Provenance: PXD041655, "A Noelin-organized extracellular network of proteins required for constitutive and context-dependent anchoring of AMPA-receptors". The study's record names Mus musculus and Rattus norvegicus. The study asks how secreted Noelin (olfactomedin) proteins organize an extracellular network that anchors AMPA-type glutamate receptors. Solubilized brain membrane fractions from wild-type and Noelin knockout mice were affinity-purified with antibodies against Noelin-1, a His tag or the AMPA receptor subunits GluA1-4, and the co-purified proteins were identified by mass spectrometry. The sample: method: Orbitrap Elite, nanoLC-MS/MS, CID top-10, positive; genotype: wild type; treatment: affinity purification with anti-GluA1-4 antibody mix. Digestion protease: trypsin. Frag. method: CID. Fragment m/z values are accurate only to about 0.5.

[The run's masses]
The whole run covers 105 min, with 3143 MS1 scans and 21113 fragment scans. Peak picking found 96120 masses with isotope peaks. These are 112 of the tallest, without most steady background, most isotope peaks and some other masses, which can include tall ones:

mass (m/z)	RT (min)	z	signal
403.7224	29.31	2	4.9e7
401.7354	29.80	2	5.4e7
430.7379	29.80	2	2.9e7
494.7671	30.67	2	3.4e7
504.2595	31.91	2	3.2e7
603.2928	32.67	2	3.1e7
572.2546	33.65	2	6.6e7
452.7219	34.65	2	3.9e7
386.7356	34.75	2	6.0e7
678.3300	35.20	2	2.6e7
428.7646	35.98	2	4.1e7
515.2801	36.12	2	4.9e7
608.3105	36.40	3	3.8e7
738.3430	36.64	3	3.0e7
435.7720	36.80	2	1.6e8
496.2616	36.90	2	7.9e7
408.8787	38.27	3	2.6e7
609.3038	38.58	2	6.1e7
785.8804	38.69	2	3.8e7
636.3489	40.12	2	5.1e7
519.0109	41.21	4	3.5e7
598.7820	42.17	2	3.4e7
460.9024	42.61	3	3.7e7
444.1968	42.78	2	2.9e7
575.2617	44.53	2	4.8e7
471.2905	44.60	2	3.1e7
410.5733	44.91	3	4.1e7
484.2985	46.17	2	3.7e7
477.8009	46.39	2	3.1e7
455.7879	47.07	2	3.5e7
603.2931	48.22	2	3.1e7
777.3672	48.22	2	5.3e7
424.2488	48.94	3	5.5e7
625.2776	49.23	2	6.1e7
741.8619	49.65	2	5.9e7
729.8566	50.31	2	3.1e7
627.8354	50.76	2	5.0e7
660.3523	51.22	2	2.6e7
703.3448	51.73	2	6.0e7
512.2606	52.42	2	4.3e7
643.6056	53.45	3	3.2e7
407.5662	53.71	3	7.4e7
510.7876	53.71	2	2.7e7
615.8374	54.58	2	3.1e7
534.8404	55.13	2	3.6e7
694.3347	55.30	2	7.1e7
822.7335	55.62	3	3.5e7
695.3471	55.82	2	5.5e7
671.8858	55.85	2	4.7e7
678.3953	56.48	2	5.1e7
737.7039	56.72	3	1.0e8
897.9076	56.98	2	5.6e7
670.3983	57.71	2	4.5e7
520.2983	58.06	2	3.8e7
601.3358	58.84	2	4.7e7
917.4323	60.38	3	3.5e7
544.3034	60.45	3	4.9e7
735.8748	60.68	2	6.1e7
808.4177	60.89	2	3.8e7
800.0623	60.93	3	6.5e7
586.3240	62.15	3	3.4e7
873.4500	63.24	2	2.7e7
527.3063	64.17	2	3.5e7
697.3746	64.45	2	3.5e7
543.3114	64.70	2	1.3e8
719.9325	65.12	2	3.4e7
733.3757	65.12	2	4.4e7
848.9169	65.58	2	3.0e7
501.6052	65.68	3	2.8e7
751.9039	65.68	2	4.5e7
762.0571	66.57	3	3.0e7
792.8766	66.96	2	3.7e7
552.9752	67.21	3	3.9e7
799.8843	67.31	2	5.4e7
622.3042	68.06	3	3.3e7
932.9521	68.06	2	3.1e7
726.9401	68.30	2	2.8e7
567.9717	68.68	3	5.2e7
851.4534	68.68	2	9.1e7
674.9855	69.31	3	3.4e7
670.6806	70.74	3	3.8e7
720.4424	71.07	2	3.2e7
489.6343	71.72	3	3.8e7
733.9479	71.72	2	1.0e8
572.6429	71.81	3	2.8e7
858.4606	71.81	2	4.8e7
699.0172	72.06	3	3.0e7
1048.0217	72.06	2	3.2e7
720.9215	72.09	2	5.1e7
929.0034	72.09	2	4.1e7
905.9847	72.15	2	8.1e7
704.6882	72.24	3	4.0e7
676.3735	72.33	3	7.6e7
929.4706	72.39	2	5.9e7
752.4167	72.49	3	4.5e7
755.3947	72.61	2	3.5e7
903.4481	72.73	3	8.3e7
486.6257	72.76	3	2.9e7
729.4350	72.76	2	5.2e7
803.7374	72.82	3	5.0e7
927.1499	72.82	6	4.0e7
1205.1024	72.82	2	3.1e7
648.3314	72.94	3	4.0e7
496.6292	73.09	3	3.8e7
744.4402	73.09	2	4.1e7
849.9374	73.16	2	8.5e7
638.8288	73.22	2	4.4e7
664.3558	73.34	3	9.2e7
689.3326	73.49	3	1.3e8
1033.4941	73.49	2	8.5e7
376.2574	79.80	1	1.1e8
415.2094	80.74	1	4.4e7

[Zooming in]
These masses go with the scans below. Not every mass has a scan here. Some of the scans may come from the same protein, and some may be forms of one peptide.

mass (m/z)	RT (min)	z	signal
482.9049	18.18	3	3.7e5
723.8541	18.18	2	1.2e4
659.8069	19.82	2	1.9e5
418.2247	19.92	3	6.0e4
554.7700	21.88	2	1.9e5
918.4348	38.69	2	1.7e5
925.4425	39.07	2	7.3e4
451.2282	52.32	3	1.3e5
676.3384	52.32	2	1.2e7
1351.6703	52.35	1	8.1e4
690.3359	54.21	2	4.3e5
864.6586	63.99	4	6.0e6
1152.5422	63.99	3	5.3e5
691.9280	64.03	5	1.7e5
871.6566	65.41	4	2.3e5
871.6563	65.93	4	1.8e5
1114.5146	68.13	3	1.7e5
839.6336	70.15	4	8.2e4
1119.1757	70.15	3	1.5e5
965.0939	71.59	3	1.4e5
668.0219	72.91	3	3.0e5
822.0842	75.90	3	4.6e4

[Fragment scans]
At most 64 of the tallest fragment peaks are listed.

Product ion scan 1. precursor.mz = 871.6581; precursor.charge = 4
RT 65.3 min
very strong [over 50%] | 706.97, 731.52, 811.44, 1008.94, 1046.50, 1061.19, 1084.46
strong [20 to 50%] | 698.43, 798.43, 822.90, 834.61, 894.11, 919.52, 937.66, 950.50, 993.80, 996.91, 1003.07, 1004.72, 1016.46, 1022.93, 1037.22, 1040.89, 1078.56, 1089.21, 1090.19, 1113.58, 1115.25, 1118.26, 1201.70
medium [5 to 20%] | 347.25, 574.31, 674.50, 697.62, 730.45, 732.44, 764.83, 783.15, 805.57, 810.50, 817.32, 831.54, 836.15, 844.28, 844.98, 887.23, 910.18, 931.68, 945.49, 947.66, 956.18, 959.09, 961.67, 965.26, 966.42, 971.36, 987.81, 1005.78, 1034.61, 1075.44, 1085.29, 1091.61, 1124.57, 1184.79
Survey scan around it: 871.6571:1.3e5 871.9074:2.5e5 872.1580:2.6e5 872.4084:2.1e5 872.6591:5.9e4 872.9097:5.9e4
Proposed peptide: KESESC(cam)DC(cam)LQGFQLTHSLGGGTGS(fo)GMGTLLISK (confidence 0.80)
Matched peaks:
347.25	y(3)
674.50	y(6)
731.52	y(7)
732.44	y(7) 13C
836.15	b(7)
919.52	y(9)
937.66	b(27)+++
971.36	b(28)+++
1004.72	b(17)++
1008.94	b(29)+++
1034.61	y(10)
1046.50	b(30)+++
1061.19	b(18)++
1084.46	b(31)+++
1091.61	y(11)
1118.26	b(20)++
1124.57	y(23)++

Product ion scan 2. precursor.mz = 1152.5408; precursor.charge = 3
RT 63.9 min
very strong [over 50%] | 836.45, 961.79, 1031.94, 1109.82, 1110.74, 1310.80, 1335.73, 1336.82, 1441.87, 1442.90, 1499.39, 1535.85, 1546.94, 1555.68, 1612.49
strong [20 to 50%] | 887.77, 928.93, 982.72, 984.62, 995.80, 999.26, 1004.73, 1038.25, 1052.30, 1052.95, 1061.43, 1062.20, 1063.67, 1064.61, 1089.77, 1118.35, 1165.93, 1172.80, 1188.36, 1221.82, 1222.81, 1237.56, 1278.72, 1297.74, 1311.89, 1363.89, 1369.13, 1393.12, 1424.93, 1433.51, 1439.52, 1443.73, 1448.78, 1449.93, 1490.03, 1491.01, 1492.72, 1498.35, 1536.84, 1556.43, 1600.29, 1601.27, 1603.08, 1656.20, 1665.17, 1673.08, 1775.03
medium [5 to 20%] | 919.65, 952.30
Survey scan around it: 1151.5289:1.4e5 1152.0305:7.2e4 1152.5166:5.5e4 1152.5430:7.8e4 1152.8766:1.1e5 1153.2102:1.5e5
Proposed peptide: KESESC(cam)DC(cam)LQGFQLTHSLGGGTGSGMGTLLISK (confidence 0.99)
Matched peaks:
836.45	b(7)
887.77	y(19)++
919.65	y(9)
1004.73	b(17)++
1038.25	y(30)+++
1052.30	b(18)-H2O++
1061.43	b(18)++
1063.67	y(11)
1089.77	b(19)++
1118.35	b(20)++
1188.36	b(22)-H2O++
1221.82	y(13)
1222.81	y(13) 13C
1237.56	b(10)
1278.72	y(14)
1297.74	b(25)++
1310.80	y(26)++
1335.73	y(15)
1535.85	y(17)
1536.84	y(17) 13C
1555.68	b(30)++
1603.08	b(31)-H2O++
1673.08	y(18)

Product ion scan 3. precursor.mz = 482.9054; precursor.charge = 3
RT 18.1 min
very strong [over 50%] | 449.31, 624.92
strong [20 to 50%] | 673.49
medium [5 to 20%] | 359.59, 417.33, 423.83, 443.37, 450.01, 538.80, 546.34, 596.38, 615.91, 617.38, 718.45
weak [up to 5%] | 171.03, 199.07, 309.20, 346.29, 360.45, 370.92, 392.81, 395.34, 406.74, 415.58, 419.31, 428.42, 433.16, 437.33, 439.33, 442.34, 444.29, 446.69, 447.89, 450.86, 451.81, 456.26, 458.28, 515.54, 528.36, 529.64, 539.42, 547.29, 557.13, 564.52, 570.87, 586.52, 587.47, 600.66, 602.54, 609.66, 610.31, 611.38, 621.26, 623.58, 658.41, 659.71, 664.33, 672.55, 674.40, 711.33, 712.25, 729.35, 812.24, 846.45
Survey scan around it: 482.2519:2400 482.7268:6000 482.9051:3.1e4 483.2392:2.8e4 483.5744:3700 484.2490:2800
Proposed peptide: TPGDTEGATAEAAKK (confidence 0.99)
Matched peaks:
199.07	b(2)
406.74	b(9)-H2O++
417.33	y(4)
423.83	y(9)++
449.31	y(14)+++
538.80	y(11)++
546.34	y(5)
547.29	y(5) 13C
596.38	y(12)++
615.91	y(13)-H2O++
617.38	y(6)
624.92	y(13)++
658.41	b(7)
673.49	y(14)++
711.33	b(8)-H2O
712.25	b(8)-H2O 13C
718.45	y(7)
729.35	b(8)
846.45	y(9)

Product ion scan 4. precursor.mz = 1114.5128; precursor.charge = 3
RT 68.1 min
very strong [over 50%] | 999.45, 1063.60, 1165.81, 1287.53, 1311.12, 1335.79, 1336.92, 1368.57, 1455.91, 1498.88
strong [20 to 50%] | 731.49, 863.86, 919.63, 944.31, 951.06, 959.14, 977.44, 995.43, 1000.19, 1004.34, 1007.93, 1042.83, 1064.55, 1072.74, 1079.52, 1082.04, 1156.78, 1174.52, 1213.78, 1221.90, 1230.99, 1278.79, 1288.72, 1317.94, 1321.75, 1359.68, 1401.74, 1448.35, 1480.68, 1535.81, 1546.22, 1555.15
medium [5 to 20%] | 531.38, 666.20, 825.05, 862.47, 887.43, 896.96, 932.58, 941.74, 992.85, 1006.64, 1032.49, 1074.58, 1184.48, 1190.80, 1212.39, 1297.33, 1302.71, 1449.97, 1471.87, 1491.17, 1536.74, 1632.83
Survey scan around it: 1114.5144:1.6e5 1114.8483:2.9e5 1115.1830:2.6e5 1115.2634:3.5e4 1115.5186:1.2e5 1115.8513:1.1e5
Proposed peptide: ESESC(cam)D(me)C(cam)LQGFQLTHSLGGGTGSGMGTLLISK (confidence 0.35) or ESE(me)SC(cam)DC(cam)LQGFQLTHSLGGGTGSGMGTLLISK (confidence 0.25) or E(me)SESC(cam)DC(cam)LQGFQLTHSLGGGTGSGMGTLLISK (confidence 0.25)
These differ only in where the modification sits.
Matched peaks for the first candidate:
731.49	y(7)
862.47	y(8)
887.43	y(19)++
919.63	y(9)
944.31	y(20)++
977.44	b(8)-H2O
995.43	b(8)
1004.34	b(17)++
1006.64	y(10)
1007.93	y(21)++
1032.49	b(18)++
1042.83	y(30)+++
1063.60	y(11)
1064.55	y(11) 13C
1072.74	y(22)-H2O++
1082.04	y(22)++
1174.52	y(24)++
1212.39	b(23)++
1221.90	y(25)-H2O++ or y(13)
1230.99	y(25)++
1278.79	y(14)
1297.33	b(25)-H2O++
1311.12	y(26)++
1335.79	y(15)
1336.92	y(15) 13C
1498.88	y(29)++
1535.81	y(17)
1536.74	y(17) 13C

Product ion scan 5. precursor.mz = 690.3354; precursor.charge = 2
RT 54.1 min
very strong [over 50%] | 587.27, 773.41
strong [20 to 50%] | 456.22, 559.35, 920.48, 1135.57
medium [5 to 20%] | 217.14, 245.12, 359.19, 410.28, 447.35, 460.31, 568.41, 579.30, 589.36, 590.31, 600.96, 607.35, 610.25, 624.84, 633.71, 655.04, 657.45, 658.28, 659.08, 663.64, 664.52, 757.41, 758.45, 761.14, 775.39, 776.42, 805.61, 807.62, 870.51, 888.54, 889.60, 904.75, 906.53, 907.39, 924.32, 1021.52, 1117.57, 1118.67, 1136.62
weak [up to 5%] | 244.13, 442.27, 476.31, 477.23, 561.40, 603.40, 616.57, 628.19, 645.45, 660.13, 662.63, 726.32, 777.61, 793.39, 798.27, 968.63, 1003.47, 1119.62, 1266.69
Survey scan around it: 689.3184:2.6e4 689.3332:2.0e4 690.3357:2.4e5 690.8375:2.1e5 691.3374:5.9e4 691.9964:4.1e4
Proposed peptide: IMNTFSVMPS(fo)PK (confidence 0.85)
Matched peaks:
217.14	a(2)
244.13	y(2)
245.12	b(2)
442.27	b(4)-H2O
456.22	y(4)
460.31	b(4)
559.35	y(10)-H2O++
568.41	y(10)++
579.30	a(5)
587.27	y(5)
589.36	b(5)-H2O
607.35	b(5)
624.84	y(11)-H2O++
773.41	y(7)
775.39	b(7)-H2O
776.42	b(7)-NH3
777.61	b(7)-NH3 13C
793.39	b(7)
906.53	b(8)-H2O
920.48	y(8)
924.32	b(8)
1021.52	y(9) or b(9)
1117.57	y(10)-H2O
1118.67	y(10)-H2O 13C
1135.57	y(10)
1266.69	y(11)

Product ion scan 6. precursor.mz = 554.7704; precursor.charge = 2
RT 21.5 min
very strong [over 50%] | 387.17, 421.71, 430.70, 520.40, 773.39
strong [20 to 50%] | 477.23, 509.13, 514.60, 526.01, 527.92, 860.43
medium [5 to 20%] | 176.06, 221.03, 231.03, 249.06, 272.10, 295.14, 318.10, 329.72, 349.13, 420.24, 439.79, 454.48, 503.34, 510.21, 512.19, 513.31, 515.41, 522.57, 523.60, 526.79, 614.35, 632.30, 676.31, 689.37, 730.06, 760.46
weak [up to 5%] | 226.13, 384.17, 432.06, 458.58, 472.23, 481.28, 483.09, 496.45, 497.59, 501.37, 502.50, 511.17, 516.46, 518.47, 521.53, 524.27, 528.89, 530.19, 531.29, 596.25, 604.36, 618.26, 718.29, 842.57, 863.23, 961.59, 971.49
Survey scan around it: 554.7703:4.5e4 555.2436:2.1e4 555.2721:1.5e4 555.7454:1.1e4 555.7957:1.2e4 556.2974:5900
Proposed peptide: FTSPQAGASSR (confidence 0.99)
Matched peaks:
221.03	a(2)
231.03	b(2)-H2O
249.06	b(2)
318.10	b(3)-H2O
349.13	y(3)
387.17	y(8)++
420.24	y(4)
421.71	y(9)-H2O++
430.70	y(9)++
477.23	y(5)
481.28	y(10)++
530.19	y(6)-H2O
614.35	b(6)-H2O
632.30	b(6)
676.31	y(7)
689.37	b(7)
760.46	b(8)
773.39	y(8)
860.43	y(9)

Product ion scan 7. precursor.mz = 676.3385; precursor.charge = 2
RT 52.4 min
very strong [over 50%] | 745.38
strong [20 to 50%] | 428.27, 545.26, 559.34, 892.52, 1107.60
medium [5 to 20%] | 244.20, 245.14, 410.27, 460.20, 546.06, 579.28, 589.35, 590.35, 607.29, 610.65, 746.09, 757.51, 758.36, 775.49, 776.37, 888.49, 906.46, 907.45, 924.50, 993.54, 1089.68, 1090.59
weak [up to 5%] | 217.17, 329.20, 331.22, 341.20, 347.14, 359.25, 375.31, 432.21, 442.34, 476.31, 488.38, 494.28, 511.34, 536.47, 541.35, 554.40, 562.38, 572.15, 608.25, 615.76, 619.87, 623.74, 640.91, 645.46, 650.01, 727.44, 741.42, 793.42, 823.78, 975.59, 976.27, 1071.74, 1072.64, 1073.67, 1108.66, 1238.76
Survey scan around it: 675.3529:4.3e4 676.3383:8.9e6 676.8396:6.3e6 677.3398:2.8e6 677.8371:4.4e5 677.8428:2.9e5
Against scan 5, this peptide measures about 27.99 Da lighter. The peaks in common include scan 5's b(2), b(4), b(5), b(7), b(8) and y(2). Shifted by that mass: that scan's y(4) to 428.27, y(5) to 559.34, y(7) to 745.38, y(8) to 892.52, y(10) to 1107.60.
Proposed peptide: IMNTFSVMPSPK (confidence 0.99)
Matched peaks:
217.17	a(2)
244.20	y(2)
245.14	b(2)
341.20	b(3)-H2O
359.25	b(3)
410.27	y(4)-H2O
428.27	y(4)
432.21	a(4)
442.34	b(4)-H2O
460.20	b(4)
541.35	y(5)-H2O
545.26	y(10)-H2O++
554.40	y(10)++
559.34	y(5)
579.28	a(5)
589.35	b(5)-H2O
607.29	b(5)
608.25	b(5) 13C
619.87	y(11)++
727.44	y(7)-H2O
745.38	y(7)
775.49	b(7)-H2O
776.37	b(7)-NH3
793.42	b(7)
892.52	y(8)
906.46	b(8)-H2O
924.50	b(8)
975.59	y(9)-H2O
993.54	y(9)
1107.60	y(10)
1238.76	y(11)

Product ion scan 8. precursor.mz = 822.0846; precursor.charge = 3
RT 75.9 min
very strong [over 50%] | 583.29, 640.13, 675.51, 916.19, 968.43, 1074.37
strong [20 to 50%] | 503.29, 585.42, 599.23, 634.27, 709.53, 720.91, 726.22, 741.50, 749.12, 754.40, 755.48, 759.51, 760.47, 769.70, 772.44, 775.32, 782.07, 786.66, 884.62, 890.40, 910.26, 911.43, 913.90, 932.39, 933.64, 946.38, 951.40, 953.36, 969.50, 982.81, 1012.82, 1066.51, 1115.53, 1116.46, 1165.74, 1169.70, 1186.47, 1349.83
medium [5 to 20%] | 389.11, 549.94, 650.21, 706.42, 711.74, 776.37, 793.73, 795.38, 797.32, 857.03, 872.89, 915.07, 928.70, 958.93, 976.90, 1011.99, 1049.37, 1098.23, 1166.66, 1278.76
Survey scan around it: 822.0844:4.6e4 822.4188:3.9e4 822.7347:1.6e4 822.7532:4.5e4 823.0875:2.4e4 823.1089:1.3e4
Proposed peptide: NGPGVMQVLGLVLAFGNYMNAGNK (confidence 0.99)
Matched peaks:
389.11	y(4)
503.29	y(5)
583.29	b(12)++
634.27	y(6)
640.13	b(13)++
650.21	y(12)++
675.51	b(14)++
749.12	b(15)++
797.32	y(7)
911.43	y(8)
916.19	b(18)++
951.40	y(9)-NH3
953.36	b(10)
968.43	y(9)
969.50	y(9) 13C
1066.51	b(11)
1074.37	b(21)++
1115.53	y(10)
1116.46	y(10) 13C
1165.74	b(12)
1166.66	b(12) 13C
1186.47	y(11)
1278.76	b(13)
1349.83	b(14)

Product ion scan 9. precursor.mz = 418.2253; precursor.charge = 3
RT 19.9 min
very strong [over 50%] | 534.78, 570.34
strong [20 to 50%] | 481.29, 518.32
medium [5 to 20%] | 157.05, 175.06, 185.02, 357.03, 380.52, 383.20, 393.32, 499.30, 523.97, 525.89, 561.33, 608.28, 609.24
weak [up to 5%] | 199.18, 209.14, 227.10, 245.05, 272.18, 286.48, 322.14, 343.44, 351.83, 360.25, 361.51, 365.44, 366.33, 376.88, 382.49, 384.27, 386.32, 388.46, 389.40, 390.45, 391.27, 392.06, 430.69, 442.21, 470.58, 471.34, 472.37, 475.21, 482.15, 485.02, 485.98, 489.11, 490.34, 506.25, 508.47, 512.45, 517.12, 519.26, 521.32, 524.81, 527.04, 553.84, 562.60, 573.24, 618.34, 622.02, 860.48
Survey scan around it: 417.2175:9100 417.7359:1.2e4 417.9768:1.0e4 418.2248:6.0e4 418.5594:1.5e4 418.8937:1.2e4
Proposed peptide: LAAHLEEERGK (confidence 0.99)
Matched peaks:
185.02	b(2)
357.03	y(9)+++
360.25	y(3)
380.52	y(10)+++
393.32	b(4)
499.30	y(8)++
506.25	b(5)
534.78	y(9)++
570.34	y(10)++
618.34	y(5)
860.48	y(7)

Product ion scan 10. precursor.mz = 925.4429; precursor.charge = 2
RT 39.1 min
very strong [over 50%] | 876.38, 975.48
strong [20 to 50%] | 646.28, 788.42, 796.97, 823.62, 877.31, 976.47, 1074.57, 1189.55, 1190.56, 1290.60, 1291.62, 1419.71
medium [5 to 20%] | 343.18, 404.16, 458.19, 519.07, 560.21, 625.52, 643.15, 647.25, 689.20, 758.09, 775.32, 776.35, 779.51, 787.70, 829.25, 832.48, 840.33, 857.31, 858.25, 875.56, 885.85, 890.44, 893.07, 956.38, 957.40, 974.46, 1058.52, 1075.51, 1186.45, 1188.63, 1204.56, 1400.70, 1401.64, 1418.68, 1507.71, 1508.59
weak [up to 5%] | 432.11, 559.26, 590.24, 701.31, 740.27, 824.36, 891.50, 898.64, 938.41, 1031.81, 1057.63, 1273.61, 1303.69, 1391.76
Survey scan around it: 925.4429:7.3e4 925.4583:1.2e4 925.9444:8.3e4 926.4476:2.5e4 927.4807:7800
Proposed peptide: SVAC(pam)QTDVVTESTDPVK (confidence 0.90)
Matched peaks:
343.18	y(3)
404.16	a(4)
432.11	b(4)
458.19	y(4)
559.26	y(5)
560.21	b(5)
643.15	b(6)-H2O
646.28	y(6)
647.25	y(6) 13C
775.32	y(7)
776.35	b(7)
796.97	y(14)++
823.62	y(15)-H2O++
832.48	y(15)++
857.31	b(8)-H2O
858.25	b(8)-H2O 13C
876.38	y(8)
877.31	y(8) 13C
956.38	b(9)-H2O
974.46	b(9)
975.48	y(9)
976.47	y(9) 13C
1058.52	b(10)-NH3
1074.57	y(10)
1075.51	b(10)
1186.45	b(11)-H2O
1189.55	y(11)
1190.56	y(11) 13C
1204.56	b(11)
1290.60	y(12)
1400.70	y(13)-H2O
1401.64	y(13)-NH3
1418.68	y(13)
1507.71	b(14)

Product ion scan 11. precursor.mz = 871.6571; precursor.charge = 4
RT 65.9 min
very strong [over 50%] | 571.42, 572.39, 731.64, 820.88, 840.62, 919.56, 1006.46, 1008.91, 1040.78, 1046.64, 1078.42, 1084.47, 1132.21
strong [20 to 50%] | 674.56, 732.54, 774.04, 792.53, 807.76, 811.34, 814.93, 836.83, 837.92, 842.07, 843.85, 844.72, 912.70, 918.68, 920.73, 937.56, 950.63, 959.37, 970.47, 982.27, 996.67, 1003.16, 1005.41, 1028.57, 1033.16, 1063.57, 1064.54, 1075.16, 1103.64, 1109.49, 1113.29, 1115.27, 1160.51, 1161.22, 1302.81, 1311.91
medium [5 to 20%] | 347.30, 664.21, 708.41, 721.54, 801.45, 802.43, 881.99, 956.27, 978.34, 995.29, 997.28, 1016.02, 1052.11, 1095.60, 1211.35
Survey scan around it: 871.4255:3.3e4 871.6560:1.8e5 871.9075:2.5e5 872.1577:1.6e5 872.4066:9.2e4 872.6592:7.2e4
Proposed peptide: KESESC(cam)DC(cam)LQGFQLT(fo)HSLGGGTGSGMGTLLISK (confidence 0.50) or KESESC(cam)DC(cam)LQGFQLTHS(fo)LGGGTGSGMGTLLISK (confidence 0.25)
These differ only in where the modification sits.
Matched peaks for the first candidate:
347.30	y(3)
674.56	y(6)
721.54	b(12)++ or b(6)
731.64	y(7)
732.54	y(7) 13C
792.53	y(24)+++
836.83	y(18)++
842.07	b(14)++
918.68	b(26)+++
919.56	y(9)
920.73	y(9) 13C
937.56	b(27)+++
978.34	b(8)-H2O
1006.46	y(10)
1008.91	b(29)+++
1046.64	b(30)+++ or y(11)-NH3
1063.57	y(11)
1075.16	b(18)++
1084.47	b(31)+++
1095.60	y(22)++
1103.64	b(19)++
1109.49	b(9)
1132.21	b(20)++
1160.51	b(21)++
1211.35	b(22)++
1302.81	b(25)-H2O++
1311.91	b(25)++

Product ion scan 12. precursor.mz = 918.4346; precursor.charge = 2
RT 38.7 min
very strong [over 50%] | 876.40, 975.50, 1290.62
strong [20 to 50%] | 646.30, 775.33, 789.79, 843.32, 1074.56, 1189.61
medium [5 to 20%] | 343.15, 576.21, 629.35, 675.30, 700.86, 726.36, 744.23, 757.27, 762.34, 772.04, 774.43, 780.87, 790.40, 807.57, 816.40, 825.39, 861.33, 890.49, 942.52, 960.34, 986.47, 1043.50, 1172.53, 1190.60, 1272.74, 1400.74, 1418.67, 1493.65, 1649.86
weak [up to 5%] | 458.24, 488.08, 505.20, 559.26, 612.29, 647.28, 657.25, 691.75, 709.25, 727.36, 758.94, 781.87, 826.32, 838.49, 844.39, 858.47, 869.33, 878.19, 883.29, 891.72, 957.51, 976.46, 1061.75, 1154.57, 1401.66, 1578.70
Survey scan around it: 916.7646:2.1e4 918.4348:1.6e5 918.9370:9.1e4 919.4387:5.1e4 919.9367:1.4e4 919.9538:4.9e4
Relative to scan 10, this peptide measures about 14.02 Da lighter. The peaks in common include scan 10's y(6), y(7), y(8), y(9), y(10), y(11), y(12) and y(13). Moved by the same mass, divided by the ion's charge: that scan's b(7) to 762.34, b(9) to 960.34, b(14) to 1493.65, y(14)++ to 789.79, y(15)++ to 825.39.
Proposed peptide: SVAC(cam)QTDVVTESTDPVK (confidence 0.99)
Matched peaks:
343.15	y(3)
458.24	y(4)
559.26	y(5)
646.30	y(6)
647.28	b(6)
744.23	b(7)-H2O
757.27	y(7)-H2O
762.34	b(7)
775.33	y(7)
780.87	y(14)-H2O++
789.79	y(14)++
816.40	y(15)-H2O++
825.39	y(15)++
843.32	b(8)-H2O
858.47	y(8)-H2O
861.33	b(8)
876.40	y(8)
942.52	b(9)-H2O
957.51	y(9)-H2O
960.34	b(9)
975.50	y(9)
976.46	y(9) 13C
1043.50	b(10)-H2O
1074.56	y(10)
1189.61	y(11)
1272.74	y(12)-H2O
1290.62	y(12)
1400.74	y(13)-H2O
1418.67	y(13)
1493.65	b(14)
1578.70	y(14)
1649.86	y(15)

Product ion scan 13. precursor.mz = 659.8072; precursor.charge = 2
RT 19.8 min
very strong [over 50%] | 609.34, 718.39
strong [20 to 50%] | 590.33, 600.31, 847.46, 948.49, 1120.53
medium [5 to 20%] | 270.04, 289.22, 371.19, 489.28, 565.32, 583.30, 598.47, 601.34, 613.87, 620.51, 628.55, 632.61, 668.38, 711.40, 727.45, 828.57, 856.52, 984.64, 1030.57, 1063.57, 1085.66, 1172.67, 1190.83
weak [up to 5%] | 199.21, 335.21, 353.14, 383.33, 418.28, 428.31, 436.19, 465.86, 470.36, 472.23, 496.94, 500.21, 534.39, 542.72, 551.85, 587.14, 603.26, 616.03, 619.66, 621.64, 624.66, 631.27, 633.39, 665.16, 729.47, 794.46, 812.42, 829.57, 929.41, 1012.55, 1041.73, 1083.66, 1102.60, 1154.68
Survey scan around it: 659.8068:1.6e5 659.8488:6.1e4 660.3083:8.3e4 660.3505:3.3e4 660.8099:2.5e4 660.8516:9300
Compared with scan 3, this peptide measures about 128.09 Da lighter. The peaks in common include scan 3's b(2) and b(8). Shifted by that mass: that scan's y(4) to 289.22 (y(3) here), y(5) to 418.28 (y(4) here), y(6) to 489.28 (y(5) here), y(7) to 590.33 (y(6) here), y(9) to 718.39 (y(8) here).
Proposed peptide: TPGDTEGATAEAAK (confidence 0.99)
Matched peaks:
199.21	b(2)
289.22	y(3)
353.14	b(4)-H2O
371.19	b(4)
418.28	y(4)
489.28	y(5)
583.30	b(6)-H2O
590.33	y(6)
600.31	y(13)-H2O++
609.34	y(13)++
711.40	b(8)-H2O
718.39	y(8)
729.47	b(8)
812.42	b(9)-H2O
847.46	y(9)
948.49	y(10)
1012.55	b(11)-H2O
1030.57	b(11)
1063.57	y(11)
1102.60	y(12)-H2O
1120.53	y(12)
1172.67	b(13)

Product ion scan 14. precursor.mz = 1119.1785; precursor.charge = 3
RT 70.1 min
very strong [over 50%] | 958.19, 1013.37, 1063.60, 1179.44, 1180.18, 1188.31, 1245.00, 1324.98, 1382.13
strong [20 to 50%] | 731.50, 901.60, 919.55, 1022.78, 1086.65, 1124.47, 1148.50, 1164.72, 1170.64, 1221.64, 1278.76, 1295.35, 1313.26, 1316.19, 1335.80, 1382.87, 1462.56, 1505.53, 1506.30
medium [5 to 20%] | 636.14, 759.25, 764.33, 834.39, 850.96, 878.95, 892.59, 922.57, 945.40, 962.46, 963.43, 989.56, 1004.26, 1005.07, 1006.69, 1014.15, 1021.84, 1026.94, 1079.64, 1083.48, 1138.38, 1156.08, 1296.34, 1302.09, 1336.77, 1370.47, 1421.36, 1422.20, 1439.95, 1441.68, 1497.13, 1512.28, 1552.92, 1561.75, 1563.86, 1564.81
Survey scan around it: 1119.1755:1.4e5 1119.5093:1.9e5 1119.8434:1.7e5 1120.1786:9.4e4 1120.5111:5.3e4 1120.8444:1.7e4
Relative to scan 2, this peptide measures about 100.09 Da lighter. Shared peaks include that scan's y(9), y(11), y(13), y(14) and y(15).
Proposed peptide: ESESC(cam)DC(cam)LQGFQLTHS(fo)LGGGTGSGMGTLLISK (confidence 0.85)
Matched peaks:
731.50	y(7)
850.96	y(18)++
901.60	y(19)++
919.55	y(9)
945.40	b(16)-H2O++
958.19	y(20)++
963.43	b(8)-H2O
989.56	y(10)-NH3
1006.69	y(10)
1063.60	y(11)
1124.47	y(23)++
1148.50	b(10)-H2O
1164.72	y(12)
1188.31	y(24)++
1221.64	y(13)
1245.00	y(25)++
1278.76	y(14)
1313.26	b(25)++
1324.98	y(26)++
1335.80	y(15)
1336.77	y(15) 13C
1382.13	y(27)++
1441.68	b(12)
1462.56	y(28)++
1505.53	b(29)++ or y(29)++
1552.92	b(30)-H2O++
1563.86	y(17)
1564.81	y(17) 13C

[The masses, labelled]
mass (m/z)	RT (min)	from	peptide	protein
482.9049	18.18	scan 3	TPGDTEGATAEAAKK	Cttnbp2
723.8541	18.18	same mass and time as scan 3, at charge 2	TPGDTEGATAEAAKK	Cttnbp2
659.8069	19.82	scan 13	TPGDTEGATAEAAK	Cttnbp2
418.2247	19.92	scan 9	LAAHLEEERGK	Cttnbp2
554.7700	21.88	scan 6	FTSPQAGASSR	Cttnbp2
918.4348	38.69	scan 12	SVAC(cam)QTDVVTESTDPVK	Cttnbp2
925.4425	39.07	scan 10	SVAC(pam)QTDVVTESTDPVK	Cttnbp2
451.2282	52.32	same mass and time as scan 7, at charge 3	IMNTFSVMPSPK	Tubb2a (or a close relative)
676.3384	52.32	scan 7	IMNTFSVMPSPK	Tubb2a (or a close relative)
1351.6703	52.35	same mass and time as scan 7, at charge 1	IMNTFSVMPSPK	Tubb2a (or a close relative)
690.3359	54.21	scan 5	IMNTFSVMPS(fo)PK	Tubb2a (or a close relative)
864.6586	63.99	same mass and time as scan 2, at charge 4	KESESC(cam)DC(cam)LQGFQLTHSLGGGTGSGMGTLLISK	Tubb2a (or a close relative)
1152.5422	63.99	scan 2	KESESC(cam)DC(cam)LQGFQLTHSLGGGTGSGMGTLLISK	Tubb2a (or a close relative)
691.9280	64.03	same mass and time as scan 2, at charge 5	KESESC(cam)DC(cam)LQGFQLTHSLGGGTGSGMGTLLISK	Tubb2a (or a close relative)
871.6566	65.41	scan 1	KESESC(cam)DC(cam)LQGFQLTHSLGGGTGS(fo)GMGTLLISK (uncertain)	Tubb2a (or a close relative), if the peptide is right
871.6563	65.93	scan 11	KESESC(cam)DC(cam)LQGFQLT(fo)HSLGGGTGSGMGTLLISK (only a guess)	Tubb2a (or a close relative), if the peptide is right
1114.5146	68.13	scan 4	ESESC(cam)D(me)C(cam)LQGFQLTHSLGGGTGSGMGTLLISK (site uncertain)	Tubb2a (or a close relative)
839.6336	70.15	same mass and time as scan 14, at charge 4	ESESC(cam)DC(cam)LQGFQLTHS(fo)LGGGTGSGMGTLLISK	Tubb2a (or a close relative)
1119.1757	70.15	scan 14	ESESC(cam)DC(cam)LQGFQLTHS(fo)LGGGTGSGMGTLLISK	Tubb2a (or a close relative)
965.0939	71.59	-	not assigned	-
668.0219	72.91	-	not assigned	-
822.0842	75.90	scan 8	NGPGVMQVLGLVLAFGNYMNAGNK	Fmn2

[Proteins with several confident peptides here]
- Scans 2, 4, 5, 7 and 14: 3 peptides of Tubulin beta-2A chain (Tubb2a, Q7TMM9). These scans cover residues 122-154 and 163-174 of its 445 residues. Each could also come from a close relative. Scans 1 and 11 may belong here too.
- Scans 3, 6, 9, 10, 12 and 13: 5 peptides of Cortactin-binding protein 2 (Cttnbp2, B9EJA2). These scans cover residues 15-29, 155-165, 303-319 and 496-506 of its 1648 residues.